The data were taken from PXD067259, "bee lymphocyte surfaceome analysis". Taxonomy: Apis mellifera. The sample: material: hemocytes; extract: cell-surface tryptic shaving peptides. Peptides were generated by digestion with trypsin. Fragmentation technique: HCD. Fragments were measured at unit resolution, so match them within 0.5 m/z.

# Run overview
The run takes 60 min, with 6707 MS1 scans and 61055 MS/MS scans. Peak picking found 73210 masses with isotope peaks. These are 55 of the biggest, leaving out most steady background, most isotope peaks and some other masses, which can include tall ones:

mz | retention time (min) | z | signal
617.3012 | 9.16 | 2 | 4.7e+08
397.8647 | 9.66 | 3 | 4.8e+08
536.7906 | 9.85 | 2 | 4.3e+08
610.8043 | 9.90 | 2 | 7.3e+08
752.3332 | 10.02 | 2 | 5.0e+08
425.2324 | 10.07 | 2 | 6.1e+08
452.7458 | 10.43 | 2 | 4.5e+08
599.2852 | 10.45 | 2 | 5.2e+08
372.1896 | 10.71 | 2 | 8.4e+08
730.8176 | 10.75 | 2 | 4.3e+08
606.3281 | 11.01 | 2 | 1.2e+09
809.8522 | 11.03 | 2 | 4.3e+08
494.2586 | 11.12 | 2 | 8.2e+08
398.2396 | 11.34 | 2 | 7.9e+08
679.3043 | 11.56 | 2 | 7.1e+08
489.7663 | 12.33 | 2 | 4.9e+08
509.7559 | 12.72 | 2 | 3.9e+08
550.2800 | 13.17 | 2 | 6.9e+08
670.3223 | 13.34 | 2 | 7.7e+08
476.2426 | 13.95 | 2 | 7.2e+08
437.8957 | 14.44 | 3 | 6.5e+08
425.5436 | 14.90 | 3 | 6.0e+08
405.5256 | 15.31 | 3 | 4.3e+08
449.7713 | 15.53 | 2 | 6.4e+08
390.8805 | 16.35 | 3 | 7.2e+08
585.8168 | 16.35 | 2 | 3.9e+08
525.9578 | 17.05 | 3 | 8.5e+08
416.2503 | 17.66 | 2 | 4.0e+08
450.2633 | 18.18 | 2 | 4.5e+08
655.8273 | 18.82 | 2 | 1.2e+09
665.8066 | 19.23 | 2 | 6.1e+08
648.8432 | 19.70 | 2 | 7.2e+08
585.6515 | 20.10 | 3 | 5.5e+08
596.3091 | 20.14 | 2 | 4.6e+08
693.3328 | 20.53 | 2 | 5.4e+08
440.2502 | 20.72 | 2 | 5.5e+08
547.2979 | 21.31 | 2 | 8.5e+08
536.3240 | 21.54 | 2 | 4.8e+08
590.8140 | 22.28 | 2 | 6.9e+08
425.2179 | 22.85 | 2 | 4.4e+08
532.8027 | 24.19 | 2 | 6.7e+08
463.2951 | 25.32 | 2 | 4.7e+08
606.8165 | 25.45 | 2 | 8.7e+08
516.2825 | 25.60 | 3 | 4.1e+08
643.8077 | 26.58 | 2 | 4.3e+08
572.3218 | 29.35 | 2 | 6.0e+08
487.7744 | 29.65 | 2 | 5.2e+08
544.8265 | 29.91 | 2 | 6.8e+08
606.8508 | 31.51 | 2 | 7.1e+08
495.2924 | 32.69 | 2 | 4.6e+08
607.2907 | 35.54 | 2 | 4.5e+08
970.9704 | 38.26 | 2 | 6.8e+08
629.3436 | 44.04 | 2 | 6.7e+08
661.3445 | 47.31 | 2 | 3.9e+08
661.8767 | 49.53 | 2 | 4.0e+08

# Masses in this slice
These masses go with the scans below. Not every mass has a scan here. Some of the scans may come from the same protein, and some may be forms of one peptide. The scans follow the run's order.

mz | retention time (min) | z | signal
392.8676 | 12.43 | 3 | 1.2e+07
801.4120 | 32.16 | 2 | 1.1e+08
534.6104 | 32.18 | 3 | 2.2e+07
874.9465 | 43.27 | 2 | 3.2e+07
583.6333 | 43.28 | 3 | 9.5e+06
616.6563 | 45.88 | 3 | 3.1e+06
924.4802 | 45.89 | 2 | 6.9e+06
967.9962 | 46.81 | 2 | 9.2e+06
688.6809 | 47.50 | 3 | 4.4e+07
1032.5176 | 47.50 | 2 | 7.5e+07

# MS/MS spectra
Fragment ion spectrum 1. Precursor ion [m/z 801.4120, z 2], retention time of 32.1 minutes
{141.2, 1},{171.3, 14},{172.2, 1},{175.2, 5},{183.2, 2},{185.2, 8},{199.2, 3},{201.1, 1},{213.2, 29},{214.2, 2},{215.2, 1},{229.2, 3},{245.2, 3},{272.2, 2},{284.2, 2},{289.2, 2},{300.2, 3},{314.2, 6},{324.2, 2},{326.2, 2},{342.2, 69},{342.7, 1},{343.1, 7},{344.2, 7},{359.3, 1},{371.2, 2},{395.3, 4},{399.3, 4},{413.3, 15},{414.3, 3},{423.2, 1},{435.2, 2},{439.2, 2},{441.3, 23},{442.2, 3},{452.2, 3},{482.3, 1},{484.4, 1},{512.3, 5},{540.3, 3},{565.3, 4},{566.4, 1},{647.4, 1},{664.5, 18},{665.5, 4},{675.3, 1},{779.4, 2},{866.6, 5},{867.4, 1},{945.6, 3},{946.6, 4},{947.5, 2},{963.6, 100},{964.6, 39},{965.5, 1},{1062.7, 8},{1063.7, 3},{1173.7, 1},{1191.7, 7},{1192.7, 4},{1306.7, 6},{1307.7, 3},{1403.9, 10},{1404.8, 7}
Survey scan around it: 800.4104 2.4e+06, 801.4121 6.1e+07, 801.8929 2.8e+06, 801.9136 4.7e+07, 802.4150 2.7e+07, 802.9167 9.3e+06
Annotated peaks: 175.2 y1 +R, 452.2 y3 +YN, 565.3 y4 +L, 664.5 y5 +V, 779.4 y6 +D, 866.6 y7 +S, 963.6 y8 +P, 1062.7 y9 +V, 1191.7 y10 +E, 1306.7 y11 +D, 1403.9 y12 +P, 199.2 b2 +VV, 540.3 b5 +PDE, 945.6 y8-H2O, 946.6 y8-NH3, 1173.7 y10-H2O, 171.3 a2, 512.3 a5, 566.4 y4 13C, 665.5 y5 13C, 867.4 y7 13C, 947.5 y8-NH3 13C, 964.6 y8 13C, 1063.7 y9 13C, 1192.7 y10 13C, 1307.7 y11 13C, 1404.8 y12 13C
ID: VVPDEVPSDVLYNR
Posterior probability: 99%
From: Hexamerin 70b (Hex70b, Q6J4Q1)

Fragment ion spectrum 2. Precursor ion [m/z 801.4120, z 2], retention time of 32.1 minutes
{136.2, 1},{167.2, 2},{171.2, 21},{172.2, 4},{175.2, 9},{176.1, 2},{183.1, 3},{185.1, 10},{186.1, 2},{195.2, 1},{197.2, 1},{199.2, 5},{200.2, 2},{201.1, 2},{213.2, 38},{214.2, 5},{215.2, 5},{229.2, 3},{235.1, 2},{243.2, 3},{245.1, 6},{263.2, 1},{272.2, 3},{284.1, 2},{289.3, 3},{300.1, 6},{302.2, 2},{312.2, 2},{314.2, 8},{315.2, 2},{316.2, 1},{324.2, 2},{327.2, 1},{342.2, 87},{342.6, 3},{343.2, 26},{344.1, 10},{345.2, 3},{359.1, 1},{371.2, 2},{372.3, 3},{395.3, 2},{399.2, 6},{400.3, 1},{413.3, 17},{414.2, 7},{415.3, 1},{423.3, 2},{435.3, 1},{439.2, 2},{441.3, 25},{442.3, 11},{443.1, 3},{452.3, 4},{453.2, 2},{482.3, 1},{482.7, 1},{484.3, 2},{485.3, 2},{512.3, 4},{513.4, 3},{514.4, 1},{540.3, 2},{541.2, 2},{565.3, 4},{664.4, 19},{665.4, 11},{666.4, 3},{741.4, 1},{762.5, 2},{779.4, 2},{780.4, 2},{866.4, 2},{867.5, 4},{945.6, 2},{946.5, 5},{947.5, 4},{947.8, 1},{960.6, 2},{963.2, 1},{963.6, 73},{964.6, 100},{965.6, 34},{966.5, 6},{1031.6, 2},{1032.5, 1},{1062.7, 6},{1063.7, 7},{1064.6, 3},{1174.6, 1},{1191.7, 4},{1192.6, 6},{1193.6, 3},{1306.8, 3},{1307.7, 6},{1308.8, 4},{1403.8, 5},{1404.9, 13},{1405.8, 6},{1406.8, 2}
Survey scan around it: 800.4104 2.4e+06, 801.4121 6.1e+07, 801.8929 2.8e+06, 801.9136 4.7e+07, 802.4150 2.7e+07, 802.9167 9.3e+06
The same precursor as scan 1 and at about the same time. The peaks in common include scan 1's y3, y4, y5, y8, y9, y10, y11 and y12.
Annotated peaks: 175.2 y1 +R, 289.3 y2 +N, 452.3 y3 +Y, 565.3 y4 +L, 664.4 y5 +V, 963.6 y8 +PSD, 1062.7 y9 +V, 1191.7 y10 +E, 1306.8 y11 +D, 1403.8 y12 +P, 199.2 b2 +VV, 540.3 b5 +PDE, 272.2 y2-NH3, 946.5 y8-NH3, 171.2 a2, 512.3 a5, 453.2 y3 13C, 947.5 y8-NH3 13C
ID: VVPDEVPSDVLYNR
Posterior probability: 99%
From: Hexamerin 70b (Hex70b, Q6J4Q1)

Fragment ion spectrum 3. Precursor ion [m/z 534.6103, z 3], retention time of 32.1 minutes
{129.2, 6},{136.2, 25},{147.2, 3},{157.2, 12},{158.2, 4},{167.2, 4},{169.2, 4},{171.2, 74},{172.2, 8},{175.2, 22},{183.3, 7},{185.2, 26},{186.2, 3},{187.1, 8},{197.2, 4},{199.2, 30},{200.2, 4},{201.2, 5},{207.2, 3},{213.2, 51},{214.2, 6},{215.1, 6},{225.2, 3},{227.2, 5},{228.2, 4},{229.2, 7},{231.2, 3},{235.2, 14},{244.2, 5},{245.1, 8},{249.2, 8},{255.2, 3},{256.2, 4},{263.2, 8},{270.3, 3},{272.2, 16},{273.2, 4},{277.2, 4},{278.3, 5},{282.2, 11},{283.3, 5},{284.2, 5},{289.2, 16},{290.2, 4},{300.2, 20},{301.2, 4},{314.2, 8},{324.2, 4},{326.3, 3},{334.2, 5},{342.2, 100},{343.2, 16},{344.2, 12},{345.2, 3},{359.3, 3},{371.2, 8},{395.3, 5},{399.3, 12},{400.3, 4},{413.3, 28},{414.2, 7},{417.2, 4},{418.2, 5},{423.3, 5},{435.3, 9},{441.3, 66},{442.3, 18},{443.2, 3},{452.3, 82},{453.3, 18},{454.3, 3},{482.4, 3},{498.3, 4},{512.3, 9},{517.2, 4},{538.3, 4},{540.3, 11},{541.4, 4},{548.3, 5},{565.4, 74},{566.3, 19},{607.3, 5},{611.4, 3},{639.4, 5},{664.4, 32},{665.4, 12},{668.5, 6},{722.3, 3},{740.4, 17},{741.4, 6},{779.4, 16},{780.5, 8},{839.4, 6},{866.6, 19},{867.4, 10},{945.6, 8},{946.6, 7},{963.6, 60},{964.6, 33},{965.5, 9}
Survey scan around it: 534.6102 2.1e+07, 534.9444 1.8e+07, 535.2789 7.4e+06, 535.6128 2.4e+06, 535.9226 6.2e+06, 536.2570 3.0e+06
The same neutral mass as scan 1, at another charge and at about the same time. Shared peaks include that scan's b5, y1, y3, y4, y5, y6, y7 and y8.
Annotated peaks: 175.2 y1 +R, 289.2 y2 +N, 452.3 y3 +Y, 565.4 y4 +L, 664.4 y5 +V, 779.4 y6 +D, 866.6 y7 +S, 963.6 y8 +P, 482.4 y8++, 199.2 b2 +VV, 540.3 b5 +PDE, 639.4 b6 +V, 157.2 y1-H2O, 272.2 y2-NH3, 435.3 y3-NH3, 278.3 b3-H2O, 171.2 a2, 512.3 a5, 136.2 Y immonium, 453.3 y3 13C, 541.4 b5 13C, 566.3 y4 13C, 665.4 y5 13C, 780.5 y6 13C, 867.4 y7 13C, 964.6 y8 13C
ID: VVPDEVPSDVLYNR
Posterior probability: 99%
From: Hexamerin 70b (Hex70b, Q6J4Q1)

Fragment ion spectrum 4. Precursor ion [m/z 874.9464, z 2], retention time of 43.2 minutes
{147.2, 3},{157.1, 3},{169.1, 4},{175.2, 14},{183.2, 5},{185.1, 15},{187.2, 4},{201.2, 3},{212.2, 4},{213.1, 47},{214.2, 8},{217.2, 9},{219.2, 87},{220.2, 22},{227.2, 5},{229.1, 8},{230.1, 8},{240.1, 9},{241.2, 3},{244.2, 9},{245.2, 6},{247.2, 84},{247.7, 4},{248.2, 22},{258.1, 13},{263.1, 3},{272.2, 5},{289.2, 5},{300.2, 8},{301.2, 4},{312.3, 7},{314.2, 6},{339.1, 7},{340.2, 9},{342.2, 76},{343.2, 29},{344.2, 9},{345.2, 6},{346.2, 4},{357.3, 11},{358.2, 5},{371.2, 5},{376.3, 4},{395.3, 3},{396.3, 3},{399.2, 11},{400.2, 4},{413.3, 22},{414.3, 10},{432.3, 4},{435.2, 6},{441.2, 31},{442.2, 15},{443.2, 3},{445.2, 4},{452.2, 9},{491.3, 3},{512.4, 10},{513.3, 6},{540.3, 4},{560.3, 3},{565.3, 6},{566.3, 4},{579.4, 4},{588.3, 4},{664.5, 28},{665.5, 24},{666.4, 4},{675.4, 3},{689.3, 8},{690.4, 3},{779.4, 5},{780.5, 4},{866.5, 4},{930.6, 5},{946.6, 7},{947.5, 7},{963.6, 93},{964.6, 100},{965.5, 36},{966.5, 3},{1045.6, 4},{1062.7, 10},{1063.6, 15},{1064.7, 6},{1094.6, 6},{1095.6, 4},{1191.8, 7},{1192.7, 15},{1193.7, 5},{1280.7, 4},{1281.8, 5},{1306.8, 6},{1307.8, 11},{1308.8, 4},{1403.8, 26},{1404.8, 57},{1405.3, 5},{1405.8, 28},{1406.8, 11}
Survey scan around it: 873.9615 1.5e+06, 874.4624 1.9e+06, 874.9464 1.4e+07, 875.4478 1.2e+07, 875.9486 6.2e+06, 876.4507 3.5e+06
Against scan 1, the neutral mass is about 147.07 Da heavier. Recurring here: scan 1's y4, y5, y6, y8, y9, y10, y11 and y12.
Annotated peaks: 175.2 y1 +R, 289.2 y2 +N, 452.2 y3 +Y, 565.3 y4 +L, 664.5 y5 +V, 779.4 y6 +D, 963.6 y8 +PS, 1062.7 y9 +V, 1191.8 y10 +E, 1306.8 y11 +D, 1403.8 y12 +P, 247.2 b2 +FV, 157.1 y1-H2O, 272.2 y2-NH3, 435.2 y3-NH3, 946.6 y8-NH3, 1045.6 y9-NH3, 540.3 b5-H2O, 219.2 a2
ID: FVVPDEVPSDVLYNR
Posterior probability: 99%
From: Hexamerin 70b (Hex70b, Q6J4Q1)

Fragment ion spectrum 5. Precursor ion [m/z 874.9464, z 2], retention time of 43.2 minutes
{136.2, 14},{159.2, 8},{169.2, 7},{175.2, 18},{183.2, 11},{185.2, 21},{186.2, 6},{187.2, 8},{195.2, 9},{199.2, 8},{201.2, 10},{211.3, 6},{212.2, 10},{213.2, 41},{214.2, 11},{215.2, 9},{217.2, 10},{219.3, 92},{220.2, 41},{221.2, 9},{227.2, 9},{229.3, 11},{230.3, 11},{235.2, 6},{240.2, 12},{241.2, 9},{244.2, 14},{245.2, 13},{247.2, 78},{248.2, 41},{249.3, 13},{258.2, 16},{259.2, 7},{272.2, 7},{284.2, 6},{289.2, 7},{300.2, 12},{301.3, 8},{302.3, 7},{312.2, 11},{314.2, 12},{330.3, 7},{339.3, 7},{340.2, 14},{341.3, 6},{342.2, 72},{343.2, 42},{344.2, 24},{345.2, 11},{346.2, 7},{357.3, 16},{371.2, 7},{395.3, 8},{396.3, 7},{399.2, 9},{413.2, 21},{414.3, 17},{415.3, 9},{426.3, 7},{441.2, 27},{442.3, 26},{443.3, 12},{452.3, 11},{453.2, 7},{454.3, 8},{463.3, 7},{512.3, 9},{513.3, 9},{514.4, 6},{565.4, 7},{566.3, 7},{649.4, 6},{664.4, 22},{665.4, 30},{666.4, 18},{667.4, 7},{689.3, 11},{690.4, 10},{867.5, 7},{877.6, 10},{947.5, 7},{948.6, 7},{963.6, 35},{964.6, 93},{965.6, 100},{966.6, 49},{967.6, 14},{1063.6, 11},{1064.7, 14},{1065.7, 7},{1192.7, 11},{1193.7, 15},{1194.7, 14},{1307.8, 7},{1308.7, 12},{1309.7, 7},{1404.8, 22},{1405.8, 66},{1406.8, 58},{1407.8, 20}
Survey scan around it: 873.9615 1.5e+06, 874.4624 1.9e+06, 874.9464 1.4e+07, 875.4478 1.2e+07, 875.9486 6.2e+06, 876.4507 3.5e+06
Same precursor as scan 4 and at about the same time. Shared peaks include that scan's b2, y1, y2, y3, y4, y5 and y8.
Annotated peaks: 175.2 y1 +R, 289.2 y2 +N, 452.3 y3 +Y, 565.4 y4 +L, 664.4 y5 +V, 963.6 y8 +PSD, 247.2 b2 +FV, 272.2 y2-NH3, 229.3 b2-H2O, 219.3 a2, 136.2 Y immonium
ID: FVVPDEVPSDVLYNR
Posterior probability: 90%
From: Hexamerin 70b (Hex70b, Q6J4Q1)

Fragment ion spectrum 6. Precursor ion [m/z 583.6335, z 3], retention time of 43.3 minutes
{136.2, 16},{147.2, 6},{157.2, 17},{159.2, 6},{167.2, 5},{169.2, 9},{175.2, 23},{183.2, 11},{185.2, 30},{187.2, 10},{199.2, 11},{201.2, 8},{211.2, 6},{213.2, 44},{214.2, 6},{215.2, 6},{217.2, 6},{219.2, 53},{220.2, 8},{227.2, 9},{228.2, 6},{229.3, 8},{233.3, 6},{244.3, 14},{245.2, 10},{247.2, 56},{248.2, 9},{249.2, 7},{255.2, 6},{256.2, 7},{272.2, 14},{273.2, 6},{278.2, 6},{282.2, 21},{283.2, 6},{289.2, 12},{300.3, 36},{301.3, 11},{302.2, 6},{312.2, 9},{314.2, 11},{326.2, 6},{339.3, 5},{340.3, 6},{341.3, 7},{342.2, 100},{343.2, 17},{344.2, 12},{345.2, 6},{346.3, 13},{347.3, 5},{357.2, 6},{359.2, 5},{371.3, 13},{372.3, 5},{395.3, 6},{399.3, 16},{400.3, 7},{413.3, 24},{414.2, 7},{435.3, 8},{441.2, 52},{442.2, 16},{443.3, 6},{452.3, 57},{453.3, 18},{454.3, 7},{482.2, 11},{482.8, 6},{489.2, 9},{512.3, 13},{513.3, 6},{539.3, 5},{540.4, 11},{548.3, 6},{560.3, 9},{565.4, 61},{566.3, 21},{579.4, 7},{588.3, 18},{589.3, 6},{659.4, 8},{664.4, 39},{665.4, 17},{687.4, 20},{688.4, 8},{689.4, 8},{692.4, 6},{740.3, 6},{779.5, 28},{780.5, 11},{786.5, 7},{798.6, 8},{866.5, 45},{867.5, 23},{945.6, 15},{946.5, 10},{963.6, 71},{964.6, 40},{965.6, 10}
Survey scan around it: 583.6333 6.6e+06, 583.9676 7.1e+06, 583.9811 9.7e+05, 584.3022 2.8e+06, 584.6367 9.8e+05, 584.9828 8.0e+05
The same neutral mass as scan 4, in a different charge state and at about the same time. Shared peaks include that scan's b2, y1, y2, y3, y4, y5, y6 and y8.
Annotated peaks: 175.2 y1 +R, 289.2 y2 +N, 452.3 y3 +Y, 565.4 y4 +L, 664.4 y5 +V, 779.5 y6 +D, 866.5 y7 +S, 963.6 y8 +P, 482.2 y8++, 247.2 b2 +FV, 346.3 b3 +V, 687.4 b6 +PDE, 786.5 b7 +V, 157.2 y1-H2O, 272.2 y2-NH3, 435.3 y3-NH3, 548.3 y4-NH3, 229.3 b2-H2O, 540.4 b5-H2O, 219.2 a2, 136.2 Y immonium, 453.3 y3 13C, 566.3 y4 13C, 665.4 y5 13C, 688.4 b6 13C, 780.5 y6 13C, 867.5 y7 13C, 964.6 y8 13C
ID: FVVPDEVPSDVLYNR
Posterior probability: 99%
From: Hexamerin 70b (Hex70b, Q6J4Q1)

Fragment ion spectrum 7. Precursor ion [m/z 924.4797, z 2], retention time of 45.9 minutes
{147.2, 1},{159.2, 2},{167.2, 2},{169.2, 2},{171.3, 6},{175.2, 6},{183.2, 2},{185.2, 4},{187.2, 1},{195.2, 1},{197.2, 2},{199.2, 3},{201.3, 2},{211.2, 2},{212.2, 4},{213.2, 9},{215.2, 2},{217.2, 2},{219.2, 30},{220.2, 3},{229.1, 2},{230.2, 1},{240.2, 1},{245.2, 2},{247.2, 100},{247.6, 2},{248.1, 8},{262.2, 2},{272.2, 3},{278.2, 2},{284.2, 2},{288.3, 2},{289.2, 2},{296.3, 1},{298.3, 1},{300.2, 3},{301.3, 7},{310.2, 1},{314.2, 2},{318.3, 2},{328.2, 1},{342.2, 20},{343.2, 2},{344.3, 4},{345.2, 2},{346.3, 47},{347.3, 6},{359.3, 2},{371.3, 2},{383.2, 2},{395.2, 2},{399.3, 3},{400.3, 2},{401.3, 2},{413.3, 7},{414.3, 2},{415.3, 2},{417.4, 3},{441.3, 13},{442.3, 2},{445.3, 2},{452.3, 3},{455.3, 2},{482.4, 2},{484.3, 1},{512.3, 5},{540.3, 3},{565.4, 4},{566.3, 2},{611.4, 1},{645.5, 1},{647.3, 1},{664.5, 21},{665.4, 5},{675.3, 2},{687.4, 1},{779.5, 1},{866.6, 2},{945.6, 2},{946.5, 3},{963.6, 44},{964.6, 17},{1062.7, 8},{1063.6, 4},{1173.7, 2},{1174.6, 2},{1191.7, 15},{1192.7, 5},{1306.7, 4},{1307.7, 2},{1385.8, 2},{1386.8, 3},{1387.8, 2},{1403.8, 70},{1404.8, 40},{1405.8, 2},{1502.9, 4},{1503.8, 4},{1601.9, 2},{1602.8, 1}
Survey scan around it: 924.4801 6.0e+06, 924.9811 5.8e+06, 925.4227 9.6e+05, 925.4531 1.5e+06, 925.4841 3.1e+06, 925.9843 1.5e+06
Compared with scan 6, the neutral mass is about 99.07 Da heavier. Recurring here: scan 6's y1, y2, y3, y4, y5, y6, y7 and y8. Moved by the same mass: scan 6's b2 to 346.3 (b3 here), b3 to 445.3 (b4 here).
Annotated peaks: 175.2 y1 +R, 289.2 y2 +N, 452.3 y3 +Y, 565.4 y4 +L, 664.5 y5 +V, 779.5 y6 +D, 866.6 y7 +S, 963.6 y8 +P, 1062.7 y9 +V, 1191.7 y10 +E, 1306.7 y11 +D, 1403.8 y12 +P, 1502.9 y13 +V, 247.2 b2 +VF, 346.3 b3 +V, 445.3 b4 +V, 272.2 y2-NH3, 946.5 y8-NH3, 1386.8 y12-NH3, 219.2 a2, 417.4 a4, 566.3 y4 13C, 665.4 y5 13C, 1063.6 y9 13C, 1192.7 y10 13C, 1307.7 y11 13C, 1387.8 y12-NH3 13C, 1404.8 y12 13C, 1503.8 y13 13C
ID: VFVVPDEVPSDVLYNR
Posterior probability: 99%
From: Hexamerin 70b (Hex70b, Q6J4Q1)

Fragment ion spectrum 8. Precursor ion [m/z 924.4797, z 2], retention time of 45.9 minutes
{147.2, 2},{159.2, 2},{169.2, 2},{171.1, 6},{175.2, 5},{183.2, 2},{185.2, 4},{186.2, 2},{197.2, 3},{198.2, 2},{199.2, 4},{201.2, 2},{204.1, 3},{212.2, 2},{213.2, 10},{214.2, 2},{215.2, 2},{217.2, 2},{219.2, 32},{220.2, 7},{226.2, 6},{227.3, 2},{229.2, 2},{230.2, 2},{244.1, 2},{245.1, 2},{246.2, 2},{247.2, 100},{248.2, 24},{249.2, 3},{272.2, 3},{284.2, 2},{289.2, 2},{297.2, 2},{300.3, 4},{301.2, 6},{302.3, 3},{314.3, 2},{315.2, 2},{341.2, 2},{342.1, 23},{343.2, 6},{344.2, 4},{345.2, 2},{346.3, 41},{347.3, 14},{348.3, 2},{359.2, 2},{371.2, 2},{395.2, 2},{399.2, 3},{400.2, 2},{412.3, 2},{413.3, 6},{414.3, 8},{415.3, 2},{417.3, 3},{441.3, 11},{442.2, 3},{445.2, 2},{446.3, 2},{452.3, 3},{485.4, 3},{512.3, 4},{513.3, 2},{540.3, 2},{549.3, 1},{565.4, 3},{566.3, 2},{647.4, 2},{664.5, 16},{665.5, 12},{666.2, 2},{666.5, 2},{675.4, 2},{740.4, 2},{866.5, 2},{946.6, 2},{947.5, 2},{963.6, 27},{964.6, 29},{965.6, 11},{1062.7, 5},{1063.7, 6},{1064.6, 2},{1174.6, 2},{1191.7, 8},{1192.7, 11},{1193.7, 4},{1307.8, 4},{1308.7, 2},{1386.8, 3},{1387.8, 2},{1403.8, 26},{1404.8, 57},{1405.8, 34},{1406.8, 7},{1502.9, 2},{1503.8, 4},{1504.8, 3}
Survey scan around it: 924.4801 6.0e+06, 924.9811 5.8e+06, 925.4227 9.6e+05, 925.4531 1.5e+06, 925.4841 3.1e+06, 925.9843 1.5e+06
Same precursor as scan 7 and at about the same time. The peaks in common include scan 7's y4, y5, y7, y8, y9, y10, y12 and y13.
Annotated peaks: 175.2 y1 +R, 289.2 y2 +N, 452.3 y3 +Y, 565.4 y4 +L, 664.5 y5 +V, 866.5 y7 +SD, 963.6 y8 +P, 1062.7 y9 +V, 1191.7 y10 +E, 1403.8 y12 +PD, 1502.9 y13 +V, 247.2 b2 +VF, 346.3 b3 +V, 272.2 y2-NH3, 1174.6 y10-NH3, 1386.8 y12-NH3, 964.6 b9-H2O, 219.2 a2, 417.3 a4, 965.6 b9-H2O 13C, 1387.8 y12-NH3 13C
ID: VFVVPDEVPSDVLYNR
Posterior probability: 99%
From: Hexamerin 70b (Hex70b, Q6J4Q1)

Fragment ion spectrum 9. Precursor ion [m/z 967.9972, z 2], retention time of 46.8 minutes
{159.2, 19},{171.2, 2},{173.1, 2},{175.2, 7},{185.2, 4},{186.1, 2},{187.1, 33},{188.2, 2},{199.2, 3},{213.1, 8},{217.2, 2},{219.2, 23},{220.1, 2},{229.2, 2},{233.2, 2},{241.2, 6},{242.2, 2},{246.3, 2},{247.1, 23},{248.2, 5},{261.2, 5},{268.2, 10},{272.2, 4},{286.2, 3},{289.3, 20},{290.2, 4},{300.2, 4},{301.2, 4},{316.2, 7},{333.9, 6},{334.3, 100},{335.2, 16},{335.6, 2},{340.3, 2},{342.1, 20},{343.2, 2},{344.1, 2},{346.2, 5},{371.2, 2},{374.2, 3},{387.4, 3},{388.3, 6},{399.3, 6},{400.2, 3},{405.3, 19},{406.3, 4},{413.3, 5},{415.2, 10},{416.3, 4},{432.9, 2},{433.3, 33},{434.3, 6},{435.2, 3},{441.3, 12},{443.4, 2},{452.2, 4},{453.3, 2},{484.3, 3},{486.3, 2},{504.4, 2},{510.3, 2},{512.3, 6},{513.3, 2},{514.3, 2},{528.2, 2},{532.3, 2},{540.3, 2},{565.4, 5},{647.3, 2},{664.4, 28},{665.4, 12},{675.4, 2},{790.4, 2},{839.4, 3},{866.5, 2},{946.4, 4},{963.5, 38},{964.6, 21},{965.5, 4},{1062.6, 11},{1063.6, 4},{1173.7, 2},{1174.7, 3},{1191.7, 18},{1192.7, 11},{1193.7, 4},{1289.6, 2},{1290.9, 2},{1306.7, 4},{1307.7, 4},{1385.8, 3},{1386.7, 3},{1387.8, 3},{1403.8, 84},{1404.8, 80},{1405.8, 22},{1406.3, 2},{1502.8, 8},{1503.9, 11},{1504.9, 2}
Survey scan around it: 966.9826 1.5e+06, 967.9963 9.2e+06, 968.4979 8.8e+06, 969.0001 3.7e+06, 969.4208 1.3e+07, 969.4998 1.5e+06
Against scan 7, the neutral mass is about 87.04 Da heavier. Recurring here: scan 7's y5, y7, y8, y9, y10, y11, y12 and y13. Shifted by that mass: scan 7's b2 to 334.3 (b3 here), b3 to 433.3 (b4 here).
Annotated peaks: 175.2 y1 +R, 289.3 y2 +N, 452.2 y3 +Y, 565.4 y4 +L, 664.4 y5 +V, 866.5 y7 +SD, 963.5 y8 +P, 1062.6 y9 +V, 1191.7 y10 +E, 1306.7 y11 +D, 1403.8 y12 +P, 1502.8 y13 +V, 187.1 b2 +SV, 334.3 b3 +F, 433.3 b4 +V, 272.2 y2-NH3, 946.4 y8-NH3, 1173.7 y10-H2O, 1174.7 y10-NH3, 1385.8 y12-H2O, 1386.7 y12-NH3, 316.2 b3-H2O, 415.2 b4-H2O, 159.2 a2, 405.3 a4, 504.4 a5, 665.4 y5 13C, 964.6 y8 13C, 1063.6 y9 13C, 1192.7 y10 13C, 1307.7 y11 13C, 1387.8 y12-NH3 13C, 1404.8 y12 13C
ID: SVFVVPDEVPSDVLYNR
Posterior probability: 99%
From: Hexamerin 70b (Hex70b, Q6J4Q1)

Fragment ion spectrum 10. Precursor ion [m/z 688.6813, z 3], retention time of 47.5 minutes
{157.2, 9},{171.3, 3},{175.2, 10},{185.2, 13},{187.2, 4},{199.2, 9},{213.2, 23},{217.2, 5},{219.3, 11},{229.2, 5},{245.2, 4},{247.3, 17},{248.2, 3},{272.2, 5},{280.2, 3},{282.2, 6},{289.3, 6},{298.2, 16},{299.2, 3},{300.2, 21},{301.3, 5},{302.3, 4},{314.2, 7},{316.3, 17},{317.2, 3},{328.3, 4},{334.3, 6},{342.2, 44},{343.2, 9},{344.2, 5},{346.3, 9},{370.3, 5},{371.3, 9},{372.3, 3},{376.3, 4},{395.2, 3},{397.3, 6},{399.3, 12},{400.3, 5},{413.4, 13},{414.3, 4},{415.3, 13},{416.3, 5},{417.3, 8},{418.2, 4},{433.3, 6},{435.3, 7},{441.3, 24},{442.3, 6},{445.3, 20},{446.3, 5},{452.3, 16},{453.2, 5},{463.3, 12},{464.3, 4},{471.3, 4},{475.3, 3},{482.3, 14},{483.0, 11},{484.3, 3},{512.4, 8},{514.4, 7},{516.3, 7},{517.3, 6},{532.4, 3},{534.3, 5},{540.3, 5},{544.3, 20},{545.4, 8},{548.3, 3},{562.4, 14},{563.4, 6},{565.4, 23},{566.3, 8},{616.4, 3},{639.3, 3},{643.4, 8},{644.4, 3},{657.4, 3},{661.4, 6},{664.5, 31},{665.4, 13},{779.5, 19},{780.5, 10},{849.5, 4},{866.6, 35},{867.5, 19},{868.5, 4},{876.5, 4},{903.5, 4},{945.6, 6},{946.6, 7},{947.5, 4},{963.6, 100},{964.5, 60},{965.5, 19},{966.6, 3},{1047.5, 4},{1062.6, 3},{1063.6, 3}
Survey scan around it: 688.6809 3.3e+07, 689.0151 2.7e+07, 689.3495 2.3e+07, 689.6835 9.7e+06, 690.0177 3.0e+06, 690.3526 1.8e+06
Compared with scan 9, the neutral mass is about 129.04 Da heavier. Recurring here: that scan's y1, y2, y3, y4, y5, y7, y8 and y9. Moved by the same mass: that scan's b2 to 316.3 (b3 here), b3 to 463.3 (b4 here), b4 to 562.4 (b5 here).
Annotated peaks: 175.2 y1 +R, 289.3 y2 +N, 452.3 y3 +Y, 565.4 y4 +L, 664.5 y5 +V, 779.5 y6 +D, 866.6 y7 +S, 963.6 y8 +P, 482.3 y8++, 1062.6 y9 +V, 217.2 b2 +ES, 316.3 b3 +V, 463.3 b4 +F, 562.4 b5 +V, 661.4 b6 +V, 157.2 y1-H2O, 272.2 y2-NH3, 548.3 y4-NH3, 849.5 y7-NH3, 946.6 y8-NH3, 199.2 b2-H2O, 298.2 b3-H2O, 445.3 b4-H2O, 544.3 b5-H2O, 446.3 b4-H2O 13C, 453.2 y3 13C, 464.3 b4 13C, 545.4 b5-H2O 13C, 563.4 b5 13C, 566.3 y4 13C, 665.4 y5 13C, 780.5 y6 13C, 867.5 y7 13C, 947.5 y8-NH3 13C, 964.5 y8 13C
ID: ESVFVVPDEVPSDVLYNR
Posterior probability: 99%
From: Hexamerin 70b (Hex70b, Q6J4Q1)

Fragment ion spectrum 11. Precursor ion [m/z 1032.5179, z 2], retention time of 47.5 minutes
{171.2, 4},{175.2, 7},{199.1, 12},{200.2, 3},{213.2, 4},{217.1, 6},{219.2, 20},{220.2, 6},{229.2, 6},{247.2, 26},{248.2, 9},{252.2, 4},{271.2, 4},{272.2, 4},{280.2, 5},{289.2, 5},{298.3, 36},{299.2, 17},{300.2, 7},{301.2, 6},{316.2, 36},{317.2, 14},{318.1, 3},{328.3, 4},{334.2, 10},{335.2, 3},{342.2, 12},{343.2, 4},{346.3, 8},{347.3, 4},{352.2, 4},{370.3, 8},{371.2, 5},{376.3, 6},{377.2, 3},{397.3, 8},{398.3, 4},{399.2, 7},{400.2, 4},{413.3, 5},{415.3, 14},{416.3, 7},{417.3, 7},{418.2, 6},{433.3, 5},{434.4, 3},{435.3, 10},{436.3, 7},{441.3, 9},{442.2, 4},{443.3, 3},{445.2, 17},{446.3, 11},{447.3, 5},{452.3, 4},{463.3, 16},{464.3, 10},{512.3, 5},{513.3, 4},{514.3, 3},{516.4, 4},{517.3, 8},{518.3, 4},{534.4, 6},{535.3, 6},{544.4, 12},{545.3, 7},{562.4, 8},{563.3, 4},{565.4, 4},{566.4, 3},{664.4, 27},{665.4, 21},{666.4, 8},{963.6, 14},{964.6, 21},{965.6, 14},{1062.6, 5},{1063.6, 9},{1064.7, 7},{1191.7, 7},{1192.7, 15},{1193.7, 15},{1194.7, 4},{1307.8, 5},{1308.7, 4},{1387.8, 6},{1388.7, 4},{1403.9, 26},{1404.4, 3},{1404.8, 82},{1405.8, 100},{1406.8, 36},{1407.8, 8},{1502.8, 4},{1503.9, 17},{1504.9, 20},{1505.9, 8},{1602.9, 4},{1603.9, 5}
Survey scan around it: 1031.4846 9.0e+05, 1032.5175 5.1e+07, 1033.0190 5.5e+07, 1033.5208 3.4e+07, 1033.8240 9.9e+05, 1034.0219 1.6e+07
The same neutral mass as scan 10, at another charge and at about the same time. Shared peaks include that scan's b5, y1, y2, y3, y4, y5, y8 and y9.
Annotated peaks: 175.2 y1 +R, 289.2 y2 +N, 452.3 y3 +Y, 565.4 y4 +L, 664.4 y5 +V, 963.6 y8 +PSD, 1062.6 y9 +V, 1191.7 y10 +E, 1403.9 y12 +PD, 1502.8 y13 +V, 217.1 b2 +ES, 316.2 b3 +V, 463.3 b4 +F, 562.4 b5 +V, 271.2 y2-H2O, 199.1 b2-H2O, 298.3 b3-H2O, 445.2 b4-H2O, 544.4 b5-H2O, 435.3 a4, 534.4 a5
ID: ESVFVVPDEVPSDVLYNR
Posterior probability: 99%
From: Hexamerin 70b (Hex70b, Q6J4Q1)

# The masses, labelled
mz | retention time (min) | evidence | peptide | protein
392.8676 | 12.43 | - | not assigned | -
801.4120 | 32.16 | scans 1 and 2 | VVPDEVPSDVLYNR | Hex70b
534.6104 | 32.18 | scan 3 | VVPDEVPSDVLYNR | Hex70b
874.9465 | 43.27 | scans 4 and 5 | FVVPDEVPSDVLYNR | Hex70b
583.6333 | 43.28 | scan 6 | FVVPDEVPSDVLYNR | Hex70b
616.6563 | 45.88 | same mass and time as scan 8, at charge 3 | VFVVPDEVPSDVLYNR | Hex70b
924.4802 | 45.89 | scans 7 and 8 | VFVVPDEVPSDVLYNR | Hex70b
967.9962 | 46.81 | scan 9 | SVFVVPDEVPSDVLYNR | Hex70b
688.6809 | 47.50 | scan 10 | ESVFVVPDEVPSDVLYNR | Hex70b
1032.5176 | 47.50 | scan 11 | ESVFVVPDEVPSDVLYNR | Hex70b

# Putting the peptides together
- Scans 1, 2, 3, 4, 5, 6, 7, 8, 9, 10 and 11: 5 peptides of Hexamerin 70b (Hex70b, Q6J4Q1). These scans cover residues 561-578 of its 683 residues.